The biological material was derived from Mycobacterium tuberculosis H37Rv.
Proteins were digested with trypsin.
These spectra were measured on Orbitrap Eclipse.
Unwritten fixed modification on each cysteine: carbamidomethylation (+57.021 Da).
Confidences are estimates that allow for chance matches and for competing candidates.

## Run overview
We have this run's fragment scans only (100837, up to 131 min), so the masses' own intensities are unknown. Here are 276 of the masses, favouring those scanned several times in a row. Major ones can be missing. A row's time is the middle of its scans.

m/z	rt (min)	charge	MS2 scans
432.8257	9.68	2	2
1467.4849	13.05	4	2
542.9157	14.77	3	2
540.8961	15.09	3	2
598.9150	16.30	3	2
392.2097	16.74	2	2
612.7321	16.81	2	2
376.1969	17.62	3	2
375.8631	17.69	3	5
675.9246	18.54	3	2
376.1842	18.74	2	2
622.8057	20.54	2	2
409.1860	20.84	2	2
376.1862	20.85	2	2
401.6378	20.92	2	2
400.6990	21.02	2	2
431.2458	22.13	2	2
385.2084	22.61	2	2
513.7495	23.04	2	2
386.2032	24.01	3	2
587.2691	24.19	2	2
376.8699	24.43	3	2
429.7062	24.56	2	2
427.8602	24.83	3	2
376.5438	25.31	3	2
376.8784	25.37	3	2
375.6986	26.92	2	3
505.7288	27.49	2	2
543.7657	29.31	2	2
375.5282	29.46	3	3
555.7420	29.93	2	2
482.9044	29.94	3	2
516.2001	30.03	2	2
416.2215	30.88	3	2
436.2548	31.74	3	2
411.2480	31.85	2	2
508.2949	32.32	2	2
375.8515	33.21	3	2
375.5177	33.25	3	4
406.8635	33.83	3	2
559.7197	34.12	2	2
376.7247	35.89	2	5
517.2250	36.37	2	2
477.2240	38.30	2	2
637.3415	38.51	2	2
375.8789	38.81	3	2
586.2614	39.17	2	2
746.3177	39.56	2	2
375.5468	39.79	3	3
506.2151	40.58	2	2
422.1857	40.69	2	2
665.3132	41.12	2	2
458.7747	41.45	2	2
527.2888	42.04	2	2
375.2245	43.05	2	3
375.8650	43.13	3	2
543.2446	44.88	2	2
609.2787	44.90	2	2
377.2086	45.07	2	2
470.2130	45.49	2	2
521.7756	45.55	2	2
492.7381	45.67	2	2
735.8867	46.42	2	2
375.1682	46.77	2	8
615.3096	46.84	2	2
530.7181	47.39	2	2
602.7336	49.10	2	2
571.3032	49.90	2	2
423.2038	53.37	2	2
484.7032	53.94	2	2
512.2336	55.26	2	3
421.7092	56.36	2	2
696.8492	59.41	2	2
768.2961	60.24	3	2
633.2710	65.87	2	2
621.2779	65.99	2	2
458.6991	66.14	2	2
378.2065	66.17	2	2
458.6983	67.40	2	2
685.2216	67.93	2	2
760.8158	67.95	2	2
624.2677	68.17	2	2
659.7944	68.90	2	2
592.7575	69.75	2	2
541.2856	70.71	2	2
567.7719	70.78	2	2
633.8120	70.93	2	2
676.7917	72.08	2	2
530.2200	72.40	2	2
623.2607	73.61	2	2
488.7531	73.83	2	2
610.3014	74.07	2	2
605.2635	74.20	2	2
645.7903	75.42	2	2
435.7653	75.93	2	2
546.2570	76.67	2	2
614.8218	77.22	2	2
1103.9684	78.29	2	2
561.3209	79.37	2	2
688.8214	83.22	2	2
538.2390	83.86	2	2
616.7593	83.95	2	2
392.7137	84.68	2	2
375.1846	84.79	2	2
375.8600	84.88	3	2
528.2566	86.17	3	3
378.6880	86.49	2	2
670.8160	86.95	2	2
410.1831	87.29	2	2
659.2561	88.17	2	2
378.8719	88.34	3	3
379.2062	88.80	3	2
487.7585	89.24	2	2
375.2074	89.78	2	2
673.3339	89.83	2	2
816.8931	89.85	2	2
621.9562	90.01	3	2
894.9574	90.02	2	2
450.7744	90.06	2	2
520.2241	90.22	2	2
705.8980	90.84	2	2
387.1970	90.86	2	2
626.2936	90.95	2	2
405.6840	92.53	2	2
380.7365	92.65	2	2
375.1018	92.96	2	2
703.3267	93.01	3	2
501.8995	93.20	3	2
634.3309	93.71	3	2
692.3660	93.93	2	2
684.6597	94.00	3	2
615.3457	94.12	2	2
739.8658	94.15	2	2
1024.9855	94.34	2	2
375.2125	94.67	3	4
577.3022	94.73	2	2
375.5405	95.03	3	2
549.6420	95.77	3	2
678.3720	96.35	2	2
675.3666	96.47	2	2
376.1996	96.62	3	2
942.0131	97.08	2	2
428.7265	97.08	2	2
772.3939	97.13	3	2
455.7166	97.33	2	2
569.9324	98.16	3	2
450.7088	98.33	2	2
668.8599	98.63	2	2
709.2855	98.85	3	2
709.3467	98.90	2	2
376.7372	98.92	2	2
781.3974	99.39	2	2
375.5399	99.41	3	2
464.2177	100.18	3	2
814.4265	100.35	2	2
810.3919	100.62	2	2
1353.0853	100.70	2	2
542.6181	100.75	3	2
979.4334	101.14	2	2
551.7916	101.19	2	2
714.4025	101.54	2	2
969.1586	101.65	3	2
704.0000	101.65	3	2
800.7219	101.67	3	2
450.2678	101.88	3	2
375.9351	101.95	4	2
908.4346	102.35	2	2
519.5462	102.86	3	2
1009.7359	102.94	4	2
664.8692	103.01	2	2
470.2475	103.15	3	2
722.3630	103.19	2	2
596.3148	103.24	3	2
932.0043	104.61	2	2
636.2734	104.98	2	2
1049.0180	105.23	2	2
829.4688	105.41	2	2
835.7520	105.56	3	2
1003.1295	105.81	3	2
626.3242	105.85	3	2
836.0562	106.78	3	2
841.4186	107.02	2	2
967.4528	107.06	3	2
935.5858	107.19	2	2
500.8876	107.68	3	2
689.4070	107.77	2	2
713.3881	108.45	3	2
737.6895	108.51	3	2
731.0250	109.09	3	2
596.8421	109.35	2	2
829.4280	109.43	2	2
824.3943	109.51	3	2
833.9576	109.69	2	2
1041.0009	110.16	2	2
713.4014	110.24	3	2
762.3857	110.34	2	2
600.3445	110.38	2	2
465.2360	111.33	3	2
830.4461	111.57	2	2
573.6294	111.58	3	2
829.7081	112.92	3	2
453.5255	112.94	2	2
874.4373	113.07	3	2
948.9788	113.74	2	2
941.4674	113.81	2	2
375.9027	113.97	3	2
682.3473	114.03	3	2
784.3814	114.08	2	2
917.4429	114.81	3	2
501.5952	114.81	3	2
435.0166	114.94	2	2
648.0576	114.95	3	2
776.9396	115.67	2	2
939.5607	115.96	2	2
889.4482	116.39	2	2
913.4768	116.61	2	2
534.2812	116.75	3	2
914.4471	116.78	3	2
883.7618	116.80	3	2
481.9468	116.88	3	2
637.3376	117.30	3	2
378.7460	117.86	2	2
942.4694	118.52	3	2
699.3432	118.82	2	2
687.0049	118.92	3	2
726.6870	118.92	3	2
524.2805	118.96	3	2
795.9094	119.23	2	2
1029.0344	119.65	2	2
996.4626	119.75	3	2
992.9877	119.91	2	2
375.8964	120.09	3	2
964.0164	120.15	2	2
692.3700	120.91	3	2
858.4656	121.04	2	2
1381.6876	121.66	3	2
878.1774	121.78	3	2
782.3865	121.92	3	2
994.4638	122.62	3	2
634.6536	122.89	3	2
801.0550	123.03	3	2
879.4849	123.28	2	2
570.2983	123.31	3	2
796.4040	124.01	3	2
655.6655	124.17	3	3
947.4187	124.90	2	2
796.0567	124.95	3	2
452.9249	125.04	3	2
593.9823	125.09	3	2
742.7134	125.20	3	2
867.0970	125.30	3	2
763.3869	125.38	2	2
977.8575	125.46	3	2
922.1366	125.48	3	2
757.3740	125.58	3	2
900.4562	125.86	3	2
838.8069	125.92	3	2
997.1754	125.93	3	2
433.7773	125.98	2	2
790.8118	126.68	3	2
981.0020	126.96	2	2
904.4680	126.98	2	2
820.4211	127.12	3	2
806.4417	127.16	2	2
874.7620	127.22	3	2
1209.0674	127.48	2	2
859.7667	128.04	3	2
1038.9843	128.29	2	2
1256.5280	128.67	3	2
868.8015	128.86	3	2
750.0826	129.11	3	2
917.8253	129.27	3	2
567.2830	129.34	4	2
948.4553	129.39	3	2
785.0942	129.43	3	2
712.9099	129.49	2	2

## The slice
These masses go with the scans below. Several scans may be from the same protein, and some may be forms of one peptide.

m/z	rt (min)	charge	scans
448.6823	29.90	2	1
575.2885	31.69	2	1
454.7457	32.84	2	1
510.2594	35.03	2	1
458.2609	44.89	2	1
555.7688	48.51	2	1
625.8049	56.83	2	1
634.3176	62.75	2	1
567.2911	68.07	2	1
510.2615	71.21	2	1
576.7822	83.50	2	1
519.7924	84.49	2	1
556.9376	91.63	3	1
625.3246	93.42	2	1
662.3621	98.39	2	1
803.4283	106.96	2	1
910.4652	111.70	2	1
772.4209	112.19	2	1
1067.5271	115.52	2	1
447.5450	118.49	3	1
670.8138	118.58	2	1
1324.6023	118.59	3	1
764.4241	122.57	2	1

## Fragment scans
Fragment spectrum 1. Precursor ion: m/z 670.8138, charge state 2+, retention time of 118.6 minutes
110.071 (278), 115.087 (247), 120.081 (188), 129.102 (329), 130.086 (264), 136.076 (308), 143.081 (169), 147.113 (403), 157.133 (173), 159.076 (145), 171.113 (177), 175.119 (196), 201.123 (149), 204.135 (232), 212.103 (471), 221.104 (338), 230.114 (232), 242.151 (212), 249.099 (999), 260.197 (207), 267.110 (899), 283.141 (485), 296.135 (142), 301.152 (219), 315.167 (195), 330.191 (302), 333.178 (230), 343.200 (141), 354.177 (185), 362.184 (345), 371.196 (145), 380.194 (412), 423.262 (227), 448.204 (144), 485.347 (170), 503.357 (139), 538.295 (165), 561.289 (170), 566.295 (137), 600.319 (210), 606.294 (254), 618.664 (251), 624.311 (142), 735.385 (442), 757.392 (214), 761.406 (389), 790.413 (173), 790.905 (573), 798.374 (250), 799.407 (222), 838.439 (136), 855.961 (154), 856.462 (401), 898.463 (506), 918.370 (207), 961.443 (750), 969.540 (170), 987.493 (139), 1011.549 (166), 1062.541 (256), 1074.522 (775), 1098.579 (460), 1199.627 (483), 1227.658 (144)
Fragment annotation: 147.113 -> y1 +K, 260.197 -> y2 +L, 423.262 -> y3 +Y, 798.374 -> y6 +EMD, 961.443 -> y7 +Y, 1074.522 -> y8 +L, 606.294 -> y9++ +H, 267.110 -> b2 +EH, 380.194 -> b3 +L, 918.370 -> b7, 129.102 -> y1-H2O, 130.086 -> y1-NH3, 249.099 -> b2-H2O, 362.184 -> b3-H2O, 110.071 -> H immonium, 136.076 -> Y immonium
Top candidate: EHLYEMDYLK
Certainty: 0.99
Source protein: Protein translocase subunit SecA 1 (secA1, P9WGP5)

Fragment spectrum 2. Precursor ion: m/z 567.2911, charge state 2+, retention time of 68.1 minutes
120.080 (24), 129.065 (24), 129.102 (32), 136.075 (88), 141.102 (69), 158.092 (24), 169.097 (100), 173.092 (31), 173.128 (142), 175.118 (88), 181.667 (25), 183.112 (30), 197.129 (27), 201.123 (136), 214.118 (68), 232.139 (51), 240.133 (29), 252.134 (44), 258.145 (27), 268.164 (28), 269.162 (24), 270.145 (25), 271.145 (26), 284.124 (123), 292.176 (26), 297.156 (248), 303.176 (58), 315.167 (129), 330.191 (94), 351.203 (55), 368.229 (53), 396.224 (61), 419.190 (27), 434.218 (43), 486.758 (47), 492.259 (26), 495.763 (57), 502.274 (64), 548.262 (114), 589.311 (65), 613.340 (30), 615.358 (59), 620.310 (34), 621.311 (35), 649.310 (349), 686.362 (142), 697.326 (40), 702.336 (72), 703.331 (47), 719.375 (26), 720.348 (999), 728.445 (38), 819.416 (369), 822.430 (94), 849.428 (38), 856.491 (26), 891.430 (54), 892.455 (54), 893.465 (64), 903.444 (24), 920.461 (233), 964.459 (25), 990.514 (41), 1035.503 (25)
Fragment annotation: 175.118 -> y1 +R, 232.139 -> y2 +G, 303.176 -> y3 +A, 434.218 -> y4 +M, 548.262 -> y5 +N, 649.310 -> y6 +T, 720.348 -> y7 +A, 819.416 -> y8 +V, 920.461 -> y9 +T, 214.118 -> b3 +GGV, 315.167 -> b4 +T, 158.092 -> y1-NH3, 702.336 -> y7-H2O, 903.444 -> y9-NH3, 297.156 -> b4-H2O, 396.224 -> b5-H2O, 129.065 -> int AG, 173.092 -> int AT, 173.128 -> int VT-CO, 183.112 -> int VT-H2O, 201.123 -> int VT, 240.133 -> int GVT-H2O, 258.145 -> int GVT
Top candidate: GGVTVATNMAGR
Certainty: 0.99
Source protein: Protein translocase subunit SecA 1 (secA1, P9WGP5)

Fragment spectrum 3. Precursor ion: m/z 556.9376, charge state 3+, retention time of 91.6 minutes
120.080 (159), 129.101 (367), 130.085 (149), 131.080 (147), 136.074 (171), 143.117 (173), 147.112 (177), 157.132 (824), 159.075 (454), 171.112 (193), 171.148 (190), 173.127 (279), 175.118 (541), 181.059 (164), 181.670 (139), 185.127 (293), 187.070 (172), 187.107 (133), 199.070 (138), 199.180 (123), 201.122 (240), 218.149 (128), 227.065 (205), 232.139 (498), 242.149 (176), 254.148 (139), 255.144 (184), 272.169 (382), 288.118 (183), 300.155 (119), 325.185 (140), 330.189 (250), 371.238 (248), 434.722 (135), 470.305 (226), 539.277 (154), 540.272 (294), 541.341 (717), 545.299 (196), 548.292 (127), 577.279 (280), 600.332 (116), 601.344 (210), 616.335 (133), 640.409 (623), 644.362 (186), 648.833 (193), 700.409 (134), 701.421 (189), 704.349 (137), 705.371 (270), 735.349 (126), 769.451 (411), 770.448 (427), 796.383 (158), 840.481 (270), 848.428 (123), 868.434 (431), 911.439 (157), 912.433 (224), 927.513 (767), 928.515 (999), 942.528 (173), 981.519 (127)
Fragment annotation: 147.112 -> y1 +K, 218.149 -> y2 +A, 577.279 -> y5 +TEE, 705.371 -> y6 +K, 868.434 -> y7 +Y, 434.722 -> y7++, 981.519 -> y8 +I, 648.833 -> y11++ +SDL, 129.101 -> y1-H2O, 130.085 -> y1-NH3, 201.122 -> y2-NH3, 704.349 -> y12-NH3++, 227.065 -> b2-H2O, 136.074 -> Y immonium
Top candidate: EDQSDLIYKTEEAK
Certainty: 0.99
Source protein: Protein translocase subunit SecA 1 (secA1, P9WGP5)
Probably mixed in: ALSAEVAVVPR, charge 2, m/z 556.33; its peaks: 175.118 -> y1, 185.127 -> b2, 272.169 -> y2, 371.238 -> y3, 470.305 -> y4, 541.341 -> y5, 640.409 -> y6, 769.451 -> y7, 840.481 -> b9

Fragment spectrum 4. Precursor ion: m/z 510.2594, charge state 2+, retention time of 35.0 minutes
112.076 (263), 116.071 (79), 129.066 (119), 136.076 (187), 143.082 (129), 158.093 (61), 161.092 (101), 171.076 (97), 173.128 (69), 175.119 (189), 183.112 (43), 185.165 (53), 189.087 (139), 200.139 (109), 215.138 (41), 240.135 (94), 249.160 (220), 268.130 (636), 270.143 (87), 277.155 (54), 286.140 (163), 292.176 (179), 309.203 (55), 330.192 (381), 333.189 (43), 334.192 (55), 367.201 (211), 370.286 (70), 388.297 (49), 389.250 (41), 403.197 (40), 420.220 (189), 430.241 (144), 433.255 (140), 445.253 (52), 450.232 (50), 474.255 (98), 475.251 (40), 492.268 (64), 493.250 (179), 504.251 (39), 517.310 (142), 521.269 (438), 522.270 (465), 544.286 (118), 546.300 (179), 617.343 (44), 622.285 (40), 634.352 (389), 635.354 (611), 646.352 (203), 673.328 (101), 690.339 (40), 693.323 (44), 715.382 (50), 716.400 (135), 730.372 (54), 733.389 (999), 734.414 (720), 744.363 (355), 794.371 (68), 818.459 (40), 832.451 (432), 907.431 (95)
Fragment annotation: 175.119 -> y1 +R, 445.253 -> y4 +VNG, 546.300 -> y5 +T, 330.192 -> y6++ +L, 716.400 -> y7 +G, 158.093 -> y1-NH3
Top candidate: SDTGLTVNGR
Certainty: 0.85
Source protein: Signal peptidase I (lepB, P9WKA1)
Probably mixed in: LYAENPSAR, charge 2, m/z 510.76; its peaks: 277.155 -> b2, 333.189 -> y3, 430.241 -> y4, 544.286 -> y5, 673.328 -> y6, 744.363 -> y7, 907.431 -> y8

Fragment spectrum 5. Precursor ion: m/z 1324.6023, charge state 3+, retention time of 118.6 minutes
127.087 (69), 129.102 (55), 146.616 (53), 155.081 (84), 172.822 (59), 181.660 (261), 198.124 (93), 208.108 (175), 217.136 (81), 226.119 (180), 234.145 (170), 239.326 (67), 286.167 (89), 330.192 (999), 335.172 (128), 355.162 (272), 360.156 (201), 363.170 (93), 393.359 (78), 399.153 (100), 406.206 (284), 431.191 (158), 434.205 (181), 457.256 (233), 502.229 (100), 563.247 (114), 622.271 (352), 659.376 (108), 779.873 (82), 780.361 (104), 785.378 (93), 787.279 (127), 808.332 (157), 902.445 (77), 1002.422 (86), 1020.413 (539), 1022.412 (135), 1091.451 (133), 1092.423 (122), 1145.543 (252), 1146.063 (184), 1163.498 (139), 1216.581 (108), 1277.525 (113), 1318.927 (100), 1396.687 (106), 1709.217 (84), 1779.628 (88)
Fragment annotation: 234.145 -> y2 +SK, 622.271 -> y6, 808.332 -> y8 +AD, 1020.413 -> y10 +PD, 1091.451 -> y11 +A, 1277.525 -> y13 +DA, 226.119 -> b2 +QP, 129.102 -> y1-H2O, 208.108 -> b2-H2O, 363.170 -> b4-NH3, 434.205 -> b5-NH3, 563.247 -> b6-NH3, 1145.543 -> b22-NH3++, 1216.581 -> b24-NH3++, 198.124 -> a2, 355.162 -> int GPAE, 360.156 -> int PFD, 399.153 -> int PDAD, 431.191 -> int APFD, 502.229 -> int PFDAA
Top candidate: QPGPAEPELSSRDPDIAGQVFDAAPFDAAPDADSEGDSK picked at isotope +2
Certainty: 0.55
Source protein: Signal peptidase I (lepB, P9WKA1), if the peptide is right

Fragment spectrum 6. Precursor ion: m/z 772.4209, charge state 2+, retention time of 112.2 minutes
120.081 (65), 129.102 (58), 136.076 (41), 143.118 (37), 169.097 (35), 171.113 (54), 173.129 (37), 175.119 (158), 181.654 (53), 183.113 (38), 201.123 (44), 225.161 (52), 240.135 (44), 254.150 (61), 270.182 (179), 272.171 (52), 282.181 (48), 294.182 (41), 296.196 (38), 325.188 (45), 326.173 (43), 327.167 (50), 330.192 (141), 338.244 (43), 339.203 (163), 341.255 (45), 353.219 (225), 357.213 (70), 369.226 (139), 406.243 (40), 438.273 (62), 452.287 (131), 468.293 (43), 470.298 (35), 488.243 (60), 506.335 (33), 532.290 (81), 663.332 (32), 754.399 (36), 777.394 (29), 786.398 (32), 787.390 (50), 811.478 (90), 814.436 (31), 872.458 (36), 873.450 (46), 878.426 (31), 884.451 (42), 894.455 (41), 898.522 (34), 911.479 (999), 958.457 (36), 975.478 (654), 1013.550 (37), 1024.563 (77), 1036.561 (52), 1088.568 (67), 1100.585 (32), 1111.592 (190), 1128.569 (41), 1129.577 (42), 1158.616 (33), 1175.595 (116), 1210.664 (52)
Fragment annotation: 175.119 -> y1 +R, 532.290 -> y4 +PM(+15.99)I, 663.332 -> y5 +M, 878.426 -> y7 +TN, 975.478 -> y8 +P, 488.243 -> y8++, 1088.568 -> y9 +I, 1175.595 -> y10 +S, 171.113 -> b2 +LG, 270.182 -> b3 +V, 468.293 -> y4-CH4SO, 911.479 -> y8-CH4SO, 958.457 -> y8-NH3, 1024.563 -> y9-CH4SO, 1111.592 -> y10-CH4SO, 1210.664 -> y11-CH4SO, 438.273 -> b5-H2O, 143.118 -> a2
Top candidate: LGVVSIPTNMPM(+15.99)IR
Certainty: 0.95
Other candidates: LGVVSIPTNM(+15.99)PMIR (prob. 0.05)
The fragments leave the site open.
Source protein: Protein translocase subunit SecA 1 (secA1, P9WGP5)

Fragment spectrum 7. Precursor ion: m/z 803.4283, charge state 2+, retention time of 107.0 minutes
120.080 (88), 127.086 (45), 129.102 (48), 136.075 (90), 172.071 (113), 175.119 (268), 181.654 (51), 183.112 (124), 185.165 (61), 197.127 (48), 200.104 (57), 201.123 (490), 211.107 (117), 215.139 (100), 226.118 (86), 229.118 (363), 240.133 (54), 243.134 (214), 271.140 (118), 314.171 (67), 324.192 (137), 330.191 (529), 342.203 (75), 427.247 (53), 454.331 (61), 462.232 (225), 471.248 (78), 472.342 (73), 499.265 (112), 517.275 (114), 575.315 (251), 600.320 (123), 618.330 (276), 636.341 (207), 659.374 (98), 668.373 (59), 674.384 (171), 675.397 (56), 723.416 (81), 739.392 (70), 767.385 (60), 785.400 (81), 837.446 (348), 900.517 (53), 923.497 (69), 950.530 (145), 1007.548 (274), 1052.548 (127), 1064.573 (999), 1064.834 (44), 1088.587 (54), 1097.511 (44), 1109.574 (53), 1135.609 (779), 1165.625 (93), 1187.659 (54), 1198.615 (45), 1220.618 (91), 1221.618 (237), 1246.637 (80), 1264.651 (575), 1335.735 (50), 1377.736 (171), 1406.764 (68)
Fragment annotation: 175.119 -> y1 +R, 462.232 -> y4 +GTE, 575.315 -> y5 +L, 674.384 -> y6 +V, 837.446 -> y7 +Y, 950.530 -> y8 +L, 1007.548 -> y9 +G, 1064.573 -> y10 +G, 1135.609 -> y11 +A, 1264.651 -> y12 +E, 1377.736 -> y13 +I, 229.118 -> b2 +EV, 342.203 -> b3 +I, 471.248 -> b4 +E, 1246.637 -> y12-H2O, 211.107 -> b2-H2O, 324.192 -> b3-H2O, 201.123 -> a2, 215.139 -> int IE-CO, 243.134 -> int IE, 314.171 -> int IEA, 136.075 -> Y immonium
Top candidate: EVIEAGGLYVLGTER
Certainty: 0.99
Source protein: Protein translocase subunit SecA 1 (secA1, P9WGP5)

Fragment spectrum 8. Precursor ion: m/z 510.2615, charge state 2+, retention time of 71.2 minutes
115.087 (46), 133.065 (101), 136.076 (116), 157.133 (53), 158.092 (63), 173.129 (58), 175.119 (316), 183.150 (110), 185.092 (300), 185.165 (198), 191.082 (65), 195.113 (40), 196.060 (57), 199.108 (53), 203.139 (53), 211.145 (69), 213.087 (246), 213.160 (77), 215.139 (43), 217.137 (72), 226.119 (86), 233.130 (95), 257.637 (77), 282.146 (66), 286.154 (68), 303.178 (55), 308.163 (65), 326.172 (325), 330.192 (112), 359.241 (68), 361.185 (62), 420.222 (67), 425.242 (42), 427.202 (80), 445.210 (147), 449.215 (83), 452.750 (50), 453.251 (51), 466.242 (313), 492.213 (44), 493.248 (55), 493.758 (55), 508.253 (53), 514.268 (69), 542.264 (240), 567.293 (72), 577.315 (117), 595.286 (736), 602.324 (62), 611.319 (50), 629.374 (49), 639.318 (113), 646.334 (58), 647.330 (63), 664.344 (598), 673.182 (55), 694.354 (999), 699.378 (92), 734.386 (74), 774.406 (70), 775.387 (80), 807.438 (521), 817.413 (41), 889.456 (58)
Fragment annotation: 175.119 -> y1 +R, 303.178 -> y2 +Q, 466.242 -> y3 +Y, 595.286 -> y4 +E, 694.354 -> y5 +V, 807.438 -> y6 +L, 452.750 -> y7++ +P, 213.087 -> b2 +DP, 326.172 -> b3 +L, 425.242 -> b4 +V, 158.092 -> y1-NH3, 286.154 -> y2-NH3, 449.215 -> y3-NH3, 308.163 -> b3-H2O, 185.092 -> a2, 183.150 -> int PL-CO, 185.165 -> int LV-CO, 211.145 -> int PL, 213.160 -> int LV, 602.324 -> int PLVEY, 136.076 -> Y immonium, 453.251 -> y7++ M+1
Top candidate: DPLVEYQR
Certainty: 0.99
Source protein: Protein translocase subunit SecA 1 (secA1, P9WGP5)
Probably mixed in: YPPSPPPQPTQYR, charge 3, m/z 509.92; its peaks: 445.210 -> b4, 542.264 -> b5, 567.293 -> y4, 639.318 -> b6, 664.344 -> y5, 889.456 -> y7

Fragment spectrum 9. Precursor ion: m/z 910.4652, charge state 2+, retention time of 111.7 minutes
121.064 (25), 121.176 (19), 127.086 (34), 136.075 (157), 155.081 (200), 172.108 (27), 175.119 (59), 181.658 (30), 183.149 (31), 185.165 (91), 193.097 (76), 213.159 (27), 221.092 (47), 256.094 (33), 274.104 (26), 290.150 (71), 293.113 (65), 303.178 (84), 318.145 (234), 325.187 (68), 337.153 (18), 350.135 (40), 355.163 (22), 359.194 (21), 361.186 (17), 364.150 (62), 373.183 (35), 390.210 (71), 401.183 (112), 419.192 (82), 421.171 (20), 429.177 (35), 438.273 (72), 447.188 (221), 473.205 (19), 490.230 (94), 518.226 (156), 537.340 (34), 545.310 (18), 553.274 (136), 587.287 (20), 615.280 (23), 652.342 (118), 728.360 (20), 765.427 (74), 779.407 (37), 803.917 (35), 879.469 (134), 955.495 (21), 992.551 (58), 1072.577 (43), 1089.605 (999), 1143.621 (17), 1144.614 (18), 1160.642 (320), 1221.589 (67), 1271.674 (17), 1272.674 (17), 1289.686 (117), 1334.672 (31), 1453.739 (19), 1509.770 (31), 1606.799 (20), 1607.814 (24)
Fragment annotation: 175.119 -> y1 +R, 303.178 -> y2 +Q, 779.407 -> y6, 1221.589 -> y11, 1334.672 -> y12 +L, 274.104 -> b3 +GTD, 401.183 -> y3-NH3, 256.094 -> b3-H2O
Top candidate: GTDIVLGGNVDFLTDQR
Certainty: 0.90
Source protein: Protein translocase subunit SecA 1 (secA1, P9WGP5)

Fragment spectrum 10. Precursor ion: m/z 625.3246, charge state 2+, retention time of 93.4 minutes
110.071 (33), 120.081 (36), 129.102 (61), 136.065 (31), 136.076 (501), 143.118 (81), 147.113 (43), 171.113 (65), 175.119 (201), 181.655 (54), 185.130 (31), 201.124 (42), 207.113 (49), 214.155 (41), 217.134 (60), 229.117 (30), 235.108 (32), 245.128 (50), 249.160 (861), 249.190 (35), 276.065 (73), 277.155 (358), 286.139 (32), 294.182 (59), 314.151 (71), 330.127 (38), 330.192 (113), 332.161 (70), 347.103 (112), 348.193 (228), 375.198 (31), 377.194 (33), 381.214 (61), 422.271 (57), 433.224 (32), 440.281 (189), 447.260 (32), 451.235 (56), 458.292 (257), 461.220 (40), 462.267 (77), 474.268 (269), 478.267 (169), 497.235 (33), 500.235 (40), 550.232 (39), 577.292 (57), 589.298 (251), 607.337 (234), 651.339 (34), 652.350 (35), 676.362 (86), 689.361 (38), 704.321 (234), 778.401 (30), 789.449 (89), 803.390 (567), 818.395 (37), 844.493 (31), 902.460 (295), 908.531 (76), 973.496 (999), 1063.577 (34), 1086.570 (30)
Fragment annotation: 175.119 -> y1 +R, 375.198 -> y3 +AE, 474.268 -> y4 +V, 589.298 -> y5 +D, 704.321 -> y6 +D, 803.390 -> y7 +V, 902.460 -> y8 +V, 973.496 -> y9 +A, 277.155 -> b2 +YI, 348.193 -> b3 +A, 447.260 -> b4 +V, 249.160 -> a2, 143.118 -> int AV-CO, 171.113 -> int AV, 185.130 -> int IA, 286.139 -> int DVA, 136.076 -> Y immonium
Top candidate: YIAVVDDVAER
Certainty: 0.99
Source protein: Protein translocase subunit SecA 1 (secA1, P9WGP5)
Probably mixed in: CDALLVDTVSR, charge 2, m/z 624.82; its peaks: 276.065 -> b2, 347.103 -> b3, 462.267 -> y4, 577.292 -> y5, 676.362 -> y6, 789.449 -> y7

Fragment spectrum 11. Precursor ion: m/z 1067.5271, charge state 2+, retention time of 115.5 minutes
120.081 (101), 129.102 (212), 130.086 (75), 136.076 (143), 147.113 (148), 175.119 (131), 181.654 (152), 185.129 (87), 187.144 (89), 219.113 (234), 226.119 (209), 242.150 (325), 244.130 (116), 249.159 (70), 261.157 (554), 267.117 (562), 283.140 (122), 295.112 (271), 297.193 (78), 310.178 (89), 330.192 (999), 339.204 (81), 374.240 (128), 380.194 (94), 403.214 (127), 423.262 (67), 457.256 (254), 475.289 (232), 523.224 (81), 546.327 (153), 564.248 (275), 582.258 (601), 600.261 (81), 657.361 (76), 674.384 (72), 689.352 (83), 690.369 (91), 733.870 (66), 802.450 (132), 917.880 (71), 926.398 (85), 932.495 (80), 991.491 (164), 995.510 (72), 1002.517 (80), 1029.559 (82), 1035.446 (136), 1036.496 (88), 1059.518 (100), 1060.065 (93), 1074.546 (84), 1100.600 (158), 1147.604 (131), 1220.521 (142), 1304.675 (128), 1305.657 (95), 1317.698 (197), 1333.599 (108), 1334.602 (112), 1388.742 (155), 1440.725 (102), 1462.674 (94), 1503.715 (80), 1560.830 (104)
Fragment annotation: 147.113 -> y1 +K, 310.178 -> y2 +Y, 423.262 -> y3 +I, 689.352 -> y5 +HE, 802.450 -> y6 +L, 1002.517 -> y8 +AE, 185.129 -> b2 +LA, 242.150 -> b3 +G, 129.102 -> y1-H2O, 130.086 -> y1-NH3, 136.076 -> Y immonium
Top candidate: LAGMTGTAQTEAAELHEIYK
Certainty: 0.90
Source protein: Protein translocase subunit SecA 1 (secA1, P9WGP5)
Probably mixed in: YMIDFNNHANLQQATINK, charge 2, m/z 1068.02; its peaks: 261.157 -> y2, 295.112 -> b2, 374.240 -> y3, 475.289 -> y4, 523.224 -> b4, 546.327 -> y5, 674.384 -> y6, 1100.600 -> y10, 1220.521 -> b10, 1333.599 -> b11

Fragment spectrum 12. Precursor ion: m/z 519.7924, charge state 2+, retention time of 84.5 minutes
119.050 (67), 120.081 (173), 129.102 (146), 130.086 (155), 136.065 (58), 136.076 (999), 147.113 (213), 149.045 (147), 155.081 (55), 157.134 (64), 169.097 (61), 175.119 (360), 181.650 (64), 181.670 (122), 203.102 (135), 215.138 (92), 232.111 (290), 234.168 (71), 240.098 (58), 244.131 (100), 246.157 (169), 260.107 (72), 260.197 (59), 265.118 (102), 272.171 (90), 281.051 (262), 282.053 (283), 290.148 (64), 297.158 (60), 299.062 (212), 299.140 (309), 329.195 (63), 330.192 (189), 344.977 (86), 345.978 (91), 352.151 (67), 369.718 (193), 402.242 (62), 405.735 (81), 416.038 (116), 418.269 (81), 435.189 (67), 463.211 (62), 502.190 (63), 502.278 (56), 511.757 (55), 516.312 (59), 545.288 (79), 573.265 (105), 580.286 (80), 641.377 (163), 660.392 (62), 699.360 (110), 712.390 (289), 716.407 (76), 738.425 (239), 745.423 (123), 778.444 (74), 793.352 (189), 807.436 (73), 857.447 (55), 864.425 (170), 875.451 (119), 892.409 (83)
Fragment annotation: 175.119 -> y1 +R, 272.171 -> y2 +P, 329.195 -> y3 +G, 641.377 -> y7, 738.425 -> y8 +P, 369.718 -> y8++
Top candidate: ADLPGAAIGPR picked at isotope +1
Certainty: 0.75
Source protein: Uncharacterized protein Rv0966c (Rv0966c, P9WKM1) (or a close relative), if the peptide is right

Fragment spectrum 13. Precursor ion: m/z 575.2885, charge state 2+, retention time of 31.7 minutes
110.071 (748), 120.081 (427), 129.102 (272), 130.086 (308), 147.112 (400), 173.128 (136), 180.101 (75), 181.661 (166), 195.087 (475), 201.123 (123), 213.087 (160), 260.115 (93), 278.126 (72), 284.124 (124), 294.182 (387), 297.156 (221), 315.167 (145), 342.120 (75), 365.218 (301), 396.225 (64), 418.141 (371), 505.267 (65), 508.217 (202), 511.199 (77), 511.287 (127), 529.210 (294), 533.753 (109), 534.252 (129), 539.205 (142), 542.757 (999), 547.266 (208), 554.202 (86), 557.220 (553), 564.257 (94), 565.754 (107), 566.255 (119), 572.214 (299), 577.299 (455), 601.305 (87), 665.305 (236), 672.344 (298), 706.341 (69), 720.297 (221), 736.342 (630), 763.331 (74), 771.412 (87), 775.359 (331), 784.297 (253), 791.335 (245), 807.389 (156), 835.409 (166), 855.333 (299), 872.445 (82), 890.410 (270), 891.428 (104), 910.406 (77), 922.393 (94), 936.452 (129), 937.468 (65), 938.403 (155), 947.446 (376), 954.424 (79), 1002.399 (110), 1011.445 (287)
Against scan 2, this peptide measures about 15.99 Da heavier. Shared peaks include scan 2's b4. Shifted by that mass: that scan's y5 to 564.257, y6 to 665.305, y7 to 736.342, y8 to 835.409, y9 to 936.452.
Fragment annotation: 564.257 -> y5, 665.305 -> y6 +T, 736.342 -> y7 +A, 835.409 -> y8 +V, 936.452 -> y9 +T, 315.167 -> b4, 601.305 -> y6-CH4SO, 672.344 -> y7-CH4SO, 771.412 -> y8-CH4SO, 297.156 -> b4-H2O, 396.225 -> b5-H2O
Top candidate: GGVTVATNM(+15.99)AGR
Certainty: 0.90
Source protein: Protein translocase subunit SecA 1 (secA1, P9WGP5)
Probably mixed in: HGM(+15.99)TEPDAFK, charge 2, m/z 574.76; its peaks: 147.112 -> y1, 195.087 -> b2, 294.182 -> y2, 365.218 -> y3, 572.214 -> b5, 577.299 -> y5, 706.341 -> y6, 784.297 -> b7, 807.389 -> y7, 855.333 -> b8, 954.424 -> y8, 1002.399 -> b9, 1011.445 -> y9

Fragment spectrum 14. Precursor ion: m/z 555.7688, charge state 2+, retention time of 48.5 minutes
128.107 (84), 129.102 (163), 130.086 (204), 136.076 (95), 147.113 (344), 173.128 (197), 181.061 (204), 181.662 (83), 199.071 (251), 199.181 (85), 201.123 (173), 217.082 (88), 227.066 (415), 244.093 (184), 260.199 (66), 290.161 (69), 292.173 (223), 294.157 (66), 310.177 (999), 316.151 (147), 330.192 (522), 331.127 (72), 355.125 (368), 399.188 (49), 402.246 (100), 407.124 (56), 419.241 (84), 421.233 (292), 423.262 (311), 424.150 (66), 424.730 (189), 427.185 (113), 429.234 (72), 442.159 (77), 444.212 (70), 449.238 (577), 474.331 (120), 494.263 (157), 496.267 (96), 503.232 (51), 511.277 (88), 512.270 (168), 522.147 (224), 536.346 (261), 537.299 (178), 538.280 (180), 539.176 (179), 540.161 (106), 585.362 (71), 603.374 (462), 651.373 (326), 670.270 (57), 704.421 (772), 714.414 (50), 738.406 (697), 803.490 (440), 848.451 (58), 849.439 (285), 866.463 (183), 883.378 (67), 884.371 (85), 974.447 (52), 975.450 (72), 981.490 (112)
Fragment annotation: 147.113 -> y1 +K, 310.177 -> y2 +Y, 423.262 -> y3 +I, 536.346 -> y4 +L, 651.373 -> y5 +D, 738.406 -> y6 +S, 866.463 -> y7 +Q, 981.490 -> y8 +D, 129.102 -> y1-H2O, 130.086 -> y1-NH3, 848.451 -> y7-H2O, 849.439 -> y7-NH3, 424.730 -> y7-H2O++, 227.066 -> b2-H2O, 355.125 -> b3-H2O, 442.159 -> b4-H2O, 670.270 -> b6-H2O, 217.082 -> a2, 316.151 -> int SDL, 331.127 -> int DQS, 429.234 -> int SDLI, 444.212 -> int QSDL, 136.076 -> Y immonium
Top candidate: EDQSDLIYK
Certainty: 0.99
Source protein: Protein translocase subunit SecA 1 (secA1, P9WGP5)

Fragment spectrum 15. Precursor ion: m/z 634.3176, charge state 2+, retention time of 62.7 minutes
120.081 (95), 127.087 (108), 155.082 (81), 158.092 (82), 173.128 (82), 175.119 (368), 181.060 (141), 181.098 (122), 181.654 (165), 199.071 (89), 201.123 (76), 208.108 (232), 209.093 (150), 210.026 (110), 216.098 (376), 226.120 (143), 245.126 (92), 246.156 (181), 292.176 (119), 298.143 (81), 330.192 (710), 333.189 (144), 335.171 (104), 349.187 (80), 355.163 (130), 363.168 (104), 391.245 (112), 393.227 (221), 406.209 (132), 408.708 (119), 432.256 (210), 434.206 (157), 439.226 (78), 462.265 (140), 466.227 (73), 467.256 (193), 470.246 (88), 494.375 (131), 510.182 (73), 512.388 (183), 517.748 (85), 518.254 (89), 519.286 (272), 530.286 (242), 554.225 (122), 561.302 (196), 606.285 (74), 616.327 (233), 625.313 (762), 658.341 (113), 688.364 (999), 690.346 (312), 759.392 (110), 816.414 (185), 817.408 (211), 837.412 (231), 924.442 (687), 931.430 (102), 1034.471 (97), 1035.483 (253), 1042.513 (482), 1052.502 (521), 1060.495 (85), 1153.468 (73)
Fragment annotation: 175.119 -> y1 +R, 349.187 -> y3 +SS, 462.265 -> y4 +L, 688.364 -> y6 +PE, 817.408 -> y7 +E, 1042.513 -> y10 +GPA, 226.120 -> b2 +QP, 158.092 -> y1-NH3, 245.126 -> y2-NH3, 208.108 -> b2-H2O, 209.093 -> b2-NH3, 363.168 -> b4-NH3, 434.206 -> b5-NH3, 625.313 -> precursor-H2O++, 298.143 -> int PAE, 355.163 -> int GPAE
Top candidate: QPGPAEPELSSR
Certainty: 0.99
Source protein: Signal peptidase I (lepB, P9WKA1)
Probably mixed in: SQQSFEEVSAR, charge 2, m/z 634.30; its peaks: 216.098 -> b2, 246.156 -> y2, 333.189 -> y3, 432.256 -> y4, 561.302 -> y5, 690.346 -> y6, 837.412 -> y7, 924.442 -> y8, 1052.502 -> y9

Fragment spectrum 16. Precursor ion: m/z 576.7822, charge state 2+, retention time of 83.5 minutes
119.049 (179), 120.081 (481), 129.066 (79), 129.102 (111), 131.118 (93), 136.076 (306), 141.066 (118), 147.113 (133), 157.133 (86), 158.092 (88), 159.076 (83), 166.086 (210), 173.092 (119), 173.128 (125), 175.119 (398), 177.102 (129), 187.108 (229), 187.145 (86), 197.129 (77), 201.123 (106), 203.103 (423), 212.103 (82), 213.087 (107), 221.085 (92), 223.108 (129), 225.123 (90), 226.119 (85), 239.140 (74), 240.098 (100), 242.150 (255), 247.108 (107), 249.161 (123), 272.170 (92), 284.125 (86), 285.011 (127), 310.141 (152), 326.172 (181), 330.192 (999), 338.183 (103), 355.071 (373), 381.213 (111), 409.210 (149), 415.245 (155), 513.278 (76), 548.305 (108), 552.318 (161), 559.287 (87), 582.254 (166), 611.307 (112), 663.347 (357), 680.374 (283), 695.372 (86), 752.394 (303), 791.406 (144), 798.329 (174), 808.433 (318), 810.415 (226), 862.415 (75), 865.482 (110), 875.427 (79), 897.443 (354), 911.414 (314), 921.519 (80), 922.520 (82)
Fragment annotation: 175.119 -> y1 +R, 582.254 -> y4 +YED, 798.329 -> y6 +TD, 911.414 -> y7 +L, 242.150 -> b2 +LQ, 158.092 -> y1-NH3, 225.123 -> b2-NH3, 136.076 -> Y immonium
Top candidate: LQLTDYEDR
Certainty: 0.99
Source protein: Uncharacterized protein Rv0966c (Rv0966c, P9WKM1) (or a close relative)
Probably mixed in: ETIQQTLYR, charge 2, m/z 576.31; its peaks: 338.183 -> y2, 552.318 -> y4, 680.374 -> y5, 808.433 -> y6, 921.519 -> y7

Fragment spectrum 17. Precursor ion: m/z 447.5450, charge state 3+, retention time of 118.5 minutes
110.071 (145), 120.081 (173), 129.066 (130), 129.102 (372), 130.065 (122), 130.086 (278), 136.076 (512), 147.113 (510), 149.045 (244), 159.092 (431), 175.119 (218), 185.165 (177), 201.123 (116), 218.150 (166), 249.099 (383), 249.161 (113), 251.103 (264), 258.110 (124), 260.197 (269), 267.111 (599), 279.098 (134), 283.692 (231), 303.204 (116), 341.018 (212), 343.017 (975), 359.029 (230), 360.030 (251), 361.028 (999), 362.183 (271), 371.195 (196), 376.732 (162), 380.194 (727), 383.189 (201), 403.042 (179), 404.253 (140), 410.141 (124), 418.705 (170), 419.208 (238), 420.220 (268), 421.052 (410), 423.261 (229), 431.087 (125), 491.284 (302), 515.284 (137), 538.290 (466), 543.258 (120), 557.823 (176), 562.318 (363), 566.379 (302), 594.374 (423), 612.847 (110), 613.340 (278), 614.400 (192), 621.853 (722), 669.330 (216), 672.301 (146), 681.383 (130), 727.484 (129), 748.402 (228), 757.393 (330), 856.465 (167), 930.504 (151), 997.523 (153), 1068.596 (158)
Same neutral mass as scan 1, at another charge and at about the same time. The peaks in common include that scan's b2, b3, y1, y2 and y3.
Fragment annotation: 147.113 -> y1 +K, 260.197 -> y2 +L, 423.261 -> y3 +Y, 538.290 -> y4 +D, 669.330 -> y5 +M, 267.111 -> b2 +EH, 380.194 -> b3 +L, 543.258 -> b4 +Y, 672.301 -> b5 +E, 129.102 -> y1-H2O, 130.086 -> y1-NH3, 249.099 -> b2-H2O, 362.183 -> b3-H2O, 410.141 -> int MDY, 110.071 -> H immonium, 136.076 -> Y immonium
Top candidate: EHLYEMDYLK
Certainty: 0.99
Source protein: Protein translocase subunit SecA 1 (secA1, P9WGP5)

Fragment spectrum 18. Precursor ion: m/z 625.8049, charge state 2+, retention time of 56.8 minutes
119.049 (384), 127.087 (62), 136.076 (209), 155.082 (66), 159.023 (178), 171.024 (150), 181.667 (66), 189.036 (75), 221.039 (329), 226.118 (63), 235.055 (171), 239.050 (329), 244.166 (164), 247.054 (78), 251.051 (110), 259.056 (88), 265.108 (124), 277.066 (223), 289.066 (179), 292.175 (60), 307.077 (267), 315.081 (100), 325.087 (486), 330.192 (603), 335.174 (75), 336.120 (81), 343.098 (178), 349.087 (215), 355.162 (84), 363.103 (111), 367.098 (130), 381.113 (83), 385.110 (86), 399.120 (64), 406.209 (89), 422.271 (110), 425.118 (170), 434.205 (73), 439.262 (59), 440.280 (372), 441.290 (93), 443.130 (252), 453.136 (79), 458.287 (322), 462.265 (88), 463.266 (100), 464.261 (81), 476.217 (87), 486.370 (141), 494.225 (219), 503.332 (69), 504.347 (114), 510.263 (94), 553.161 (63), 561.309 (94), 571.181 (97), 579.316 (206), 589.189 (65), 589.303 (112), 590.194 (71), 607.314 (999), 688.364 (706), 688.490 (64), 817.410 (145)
Against scan 15, the neutral mass is about 17.03 Da lighter. Shared peaks include that scan's y4, y6 and y7.
Fragment annotation: 462.265 -> y4, 688.364 -> y6 +PE, 817.410 -> y7 +E, 434.205 -> b5, 406.209 -> a5
Top candidate: (-17.03)-QPGPAEPELSSR
Certainty: 0.90
Source protein: Signal peptidase I (lepB, P9WKA1)

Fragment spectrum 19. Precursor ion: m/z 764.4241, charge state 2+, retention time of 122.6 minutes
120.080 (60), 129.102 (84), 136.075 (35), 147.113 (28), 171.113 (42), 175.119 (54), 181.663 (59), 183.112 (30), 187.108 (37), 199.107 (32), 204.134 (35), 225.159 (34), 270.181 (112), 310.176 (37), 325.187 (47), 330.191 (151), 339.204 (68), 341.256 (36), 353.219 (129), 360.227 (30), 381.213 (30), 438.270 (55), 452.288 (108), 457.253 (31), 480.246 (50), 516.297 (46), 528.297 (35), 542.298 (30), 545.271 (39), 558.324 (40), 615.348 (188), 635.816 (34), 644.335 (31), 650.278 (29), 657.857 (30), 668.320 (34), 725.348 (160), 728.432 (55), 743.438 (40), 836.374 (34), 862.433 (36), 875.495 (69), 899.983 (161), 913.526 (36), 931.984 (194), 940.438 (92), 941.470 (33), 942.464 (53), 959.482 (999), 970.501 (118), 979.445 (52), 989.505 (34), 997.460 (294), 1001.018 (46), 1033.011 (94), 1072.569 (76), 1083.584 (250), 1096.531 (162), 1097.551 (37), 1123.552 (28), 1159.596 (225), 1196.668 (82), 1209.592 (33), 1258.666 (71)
Relative to scan 6, the neutral mass is about 15.99 Da lighter. Recurring here: that scan's b2, b3 and y1. Moved by the same mass, divided by the ion's charge: scan 6's y4 to 516.297, y7 to 862.433, y8 to 959.482, y8++ to 480.246, y9 to 1072.569.
Fragment annotation: 175.119 -> y1 +R, 516.297 -> y4 +PMI, 862.433 -> y7 +TNM, 959.482 -> y8 +P, 480.246 -> y8++, 1072.569 -> y9 +I, 1159.596 -> y10 +S, 1258.666 -> y11 +V, 171.113 -> b2 +LG, 270.181 -> b3 +V, 941.470 -> y8-H2O, 942.464 -> y8-NH3, 438.270 -> b5-H2O
Top candidate: LGVVSIPTNMPMIR
Certainty: 0.99
Source protein: Protein translocase subunit SecA 1 (secA1, P9WGP5)
Probably mixed in: VKGPDFPTAGLIVGSQGTADAYK, charge 3, m/z 764.73; its peaks: 147.113 -> y1, 310.176 -> y2, 381.213 -> y3, 725.348 -> y7, 940.438 -> y9, 970.501 -> b10, 997.460 -> y10, 1083.584 -> b11, 1096.531 -> y11, 1196.668 -> b12

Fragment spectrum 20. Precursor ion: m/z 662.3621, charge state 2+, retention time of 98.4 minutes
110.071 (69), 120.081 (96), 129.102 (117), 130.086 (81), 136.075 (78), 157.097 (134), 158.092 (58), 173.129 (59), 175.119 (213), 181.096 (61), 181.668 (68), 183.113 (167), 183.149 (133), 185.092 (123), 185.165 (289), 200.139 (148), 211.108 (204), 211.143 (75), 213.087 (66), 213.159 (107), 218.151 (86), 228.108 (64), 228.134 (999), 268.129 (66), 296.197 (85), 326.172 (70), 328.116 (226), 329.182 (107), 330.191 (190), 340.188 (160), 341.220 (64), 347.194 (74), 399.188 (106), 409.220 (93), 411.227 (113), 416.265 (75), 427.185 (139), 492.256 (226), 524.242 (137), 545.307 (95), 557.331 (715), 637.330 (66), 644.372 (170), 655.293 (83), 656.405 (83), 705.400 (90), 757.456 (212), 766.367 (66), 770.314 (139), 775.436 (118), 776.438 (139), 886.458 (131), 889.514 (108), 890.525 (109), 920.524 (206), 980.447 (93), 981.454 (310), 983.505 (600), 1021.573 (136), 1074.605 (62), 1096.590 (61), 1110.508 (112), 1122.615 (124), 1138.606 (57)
Fragment annotation: 218.151 -> y2 +AK, 347.194 -> y3 +E, 557.331 -> y5 +PI, 656.405 -> y6 +V, 886.458 -> y8 +DD, 983.505 -> y9 +P, 492.256 -> y9++, 1096.590 -> y10 +L, 228.134 -> b2 +LN, 341.220 -> b3 +L, 129.102 -> y1-H2O, 130.086 -> y1-NH3, 329.182 -> y3-H2O, 211.108 -> b2-NH3, 200.139 -> a2, 326.172 -> int LPD, 328.116 -> int PDD, 340.188 -> int PIE, 411.227 -> int PIEA, 427.185 -> int PDDV
Top candidate: LNLPDDVPIEAK
Certainty: 0.99
Source protein: Protein translocase subunit SecA 1 (secA1, P9WGP5)
Probably mixed in: TTTTYLVEAGLR, charge 2, m/z 662.86; its peaks: 175.119 -> y1, 416.265 -> y4, 545.307 -> y5, 644.372 -> y6, 757.456 -> y7, 920.524 -> y8, 1021.573 -> y9, 1122.615 -> y10

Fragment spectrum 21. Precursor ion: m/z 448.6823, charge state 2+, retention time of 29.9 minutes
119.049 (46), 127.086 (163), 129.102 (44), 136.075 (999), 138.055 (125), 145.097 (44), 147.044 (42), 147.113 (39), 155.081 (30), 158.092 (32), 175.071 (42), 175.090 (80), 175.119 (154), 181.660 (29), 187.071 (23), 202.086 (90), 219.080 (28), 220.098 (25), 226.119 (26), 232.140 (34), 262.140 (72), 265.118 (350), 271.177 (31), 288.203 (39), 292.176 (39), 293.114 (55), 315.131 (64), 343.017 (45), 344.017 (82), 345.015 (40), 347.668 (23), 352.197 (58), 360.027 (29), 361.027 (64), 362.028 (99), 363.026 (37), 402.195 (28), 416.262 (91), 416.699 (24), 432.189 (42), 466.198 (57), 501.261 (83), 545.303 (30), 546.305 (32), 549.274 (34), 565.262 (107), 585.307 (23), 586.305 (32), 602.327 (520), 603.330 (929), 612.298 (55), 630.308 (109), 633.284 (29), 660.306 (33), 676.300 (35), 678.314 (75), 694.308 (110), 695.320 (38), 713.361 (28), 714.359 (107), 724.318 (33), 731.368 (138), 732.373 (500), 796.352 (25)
Fragment annotation: 175.119 -> y1 +R, 232.140 -> y2 +G, 565.262 -> y4 +WM(+15.99), 694.308 -> y5 +E, 158.092 -> y1-NH3, 676.300 -> y5-H2O, 175.071 -> a2
Top candidate: DSEWM(+15.99)GR
Certainty: 0.90
Source protein: Protein translocase subunit SecA 1 (secA1, P9WGP5)
Probably mixed in: YEGEQIR, charge 2, m/z 447.72; its peaks: 288.203 -> y2, 293.114 -> b2, 416.262 -> y3, 545.303 -> y4, 602.327 -> y5, 731.368 -> y6

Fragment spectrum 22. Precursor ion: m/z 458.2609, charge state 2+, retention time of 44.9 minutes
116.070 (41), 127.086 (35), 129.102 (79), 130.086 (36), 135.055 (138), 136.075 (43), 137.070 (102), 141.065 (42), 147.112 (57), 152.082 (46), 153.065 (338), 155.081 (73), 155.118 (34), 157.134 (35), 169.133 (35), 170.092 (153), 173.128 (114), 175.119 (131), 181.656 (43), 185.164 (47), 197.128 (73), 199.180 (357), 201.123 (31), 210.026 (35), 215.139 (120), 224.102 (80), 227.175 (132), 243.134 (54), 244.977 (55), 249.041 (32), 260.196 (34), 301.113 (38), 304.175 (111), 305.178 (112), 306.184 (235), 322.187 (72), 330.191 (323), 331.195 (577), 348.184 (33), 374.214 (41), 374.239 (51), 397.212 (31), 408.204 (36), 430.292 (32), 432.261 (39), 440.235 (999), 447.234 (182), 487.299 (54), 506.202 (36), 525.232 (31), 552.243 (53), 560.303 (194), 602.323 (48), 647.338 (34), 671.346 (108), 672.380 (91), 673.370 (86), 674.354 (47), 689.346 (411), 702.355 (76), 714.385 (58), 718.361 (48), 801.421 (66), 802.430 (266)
Fragment annotation: 147.112 -> y1 +K, 260.196 -> y2 +L, 374.239 -> y3 +N, 560.303 -> y5 +GE, 689.346 -> y6 +E, 802.430 -> y7 +L, 227.175 -> b2 +IL, 129.102 -> y1-H2O, 130.086 -> y1-NH3, 199.180 -> a2, 301.113 -> int GEN
Top candidate: ILEGENLK
Certainty: 0.99
Source protein: Protein translocase subunit SecA 1 (secA1, P9WGP5)

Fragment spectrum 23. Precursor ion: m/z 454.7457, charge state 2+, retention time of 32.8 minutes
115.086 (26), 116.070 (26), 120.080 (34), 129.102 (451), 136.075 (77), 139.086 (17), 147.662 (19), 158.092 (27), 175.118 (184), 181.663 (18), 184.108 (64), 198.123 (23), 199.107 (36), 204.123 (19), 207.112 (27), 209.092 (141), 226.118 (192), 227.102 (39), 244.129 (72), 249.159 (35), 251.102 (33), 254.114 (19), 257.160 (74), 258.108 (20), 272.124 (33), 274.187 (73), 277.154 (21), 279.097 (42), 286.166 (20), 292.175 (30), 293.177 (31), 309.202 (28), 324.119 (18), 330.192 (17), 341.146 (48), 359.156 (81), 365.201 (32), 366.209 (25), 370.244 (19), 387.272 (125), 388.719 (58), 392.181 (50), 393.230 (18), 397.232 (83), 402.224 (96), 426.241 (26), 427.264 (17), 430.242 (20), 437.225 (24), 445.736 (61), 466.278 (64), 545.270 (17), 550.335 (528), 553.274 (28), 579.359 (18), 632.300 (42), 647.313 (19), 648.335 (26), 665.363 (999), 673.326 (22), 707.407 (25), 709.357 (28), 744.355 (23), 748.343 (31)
Fragment annotation: 175.118 -> y1 +R, 274.187 -> y2 +V, 387.272 -> y3 +I, 550.335 -> y4 +Y, 665.363 -> y5 +D, 397.232 -> y6++ +K, 244.129 -> b2 +DK, 359.156 -> b3 +D, 158.092 -> y1-NH3, 257.160 -> y2-NH3, 370.244 -> y3-NH3, 648.335 -> y5-NH3, 388.719 -> y6-NH3++, 226.118 -> b2-H2O, 227.102 -> b2-NH3, 341.146 -> b3-H2O, 445.736 -> precursor-H2O++, 249.159 -> int YI-CO, 251.102 -> int DY-CO, 277.154 -> int YI, 279.097 -> int DY, 392.181 -> int DYI, 136.075 -> Y immonium
Top candidate: DKDYIVR
Certainty: 0.99
Source protein: Protein translocase subunit SecA 1 (secA1, P9WGP5)

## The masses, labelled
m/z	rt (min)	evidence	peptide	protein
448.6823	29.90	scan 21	DSEWM(+15.99)GR	secA1
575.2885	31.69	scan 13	GGVTVATNM(+15.99)AGR	secA1
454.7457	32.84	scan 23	DKDYIVR	secA1
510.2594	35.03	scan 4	SDTGLTVNGR	lepB
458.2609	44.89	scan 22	ILEGENLK	secA1
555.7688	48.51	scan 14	EDQSDLIYK	secA1
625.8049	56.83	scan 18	(-17.03)-QPGPAEPELSSR	lepB
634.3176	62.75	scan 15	QPGPAEPELSSR	lepB
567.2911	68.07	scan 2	GGVTVATNMAGR	secA1
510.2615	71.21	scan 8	DPLVEYQR	secA1
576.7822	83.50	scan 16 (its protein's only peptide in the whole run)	LQLTDYEDR	Rv0966c (or a close relative) (rests on one peptide)
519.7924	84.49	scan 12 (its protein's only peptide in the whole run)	ADLPGAAIGPR picked at isotope +1 (uncertain)	Rv0966c (or a close relative), if the peptide is right (rests on one peptide)
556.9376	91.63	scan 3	EDQSDLIYKTEEAK	secA1
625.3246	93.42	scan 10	YIAVVDDVAER	secA1
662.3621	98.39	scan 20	LNLPDDVPIEAK	secA1
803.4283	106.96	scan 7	EVIEAGGLYVLGTER	secA1
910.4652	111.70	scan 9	GTDIVLGGNVDFLTDQR	secA1
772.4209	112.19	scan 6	LGVVSIPTNMPM(+15.99)IR (site uncertain)	secA1
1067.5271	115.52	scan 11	LAGMTGTAQTEAAELHEIYK	secA1
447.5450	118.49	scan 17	EHLYEMDYLK	secA1
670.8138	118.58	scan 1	EHLYEMDYLK	secA1
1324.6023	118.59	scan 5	QPGPAEPELSSRDPDIAGQVFDAAPFDAAPDADSEGDSK picked at isotope +2 (uncertain)	lepB, if the peptide is right
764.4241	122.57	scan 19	LGVVSIPTNMPMIR	secA1

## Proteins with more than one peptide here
- Scans 1, 2, 3, 6, 7, 8, 9, 10, 11, 13, 14, 17, 19, 20, 21, 22 and 23: 14 peptides of Protein translocase subunit SecA 1 (secA1, P9WGP5). These scans cover residues 138-144, 304-310, 368-426, 479-507, 543-557, 606-617, 662-669, 781-790 and 802-809 of its 949 residues.
- Scans 4, 15 and 18: 2 peptides of Signal peptidase I (lepB, P9WKA1). These scans cover residues 12-23 and 188-197 of its 294 residues. Scan 5 may belong here too.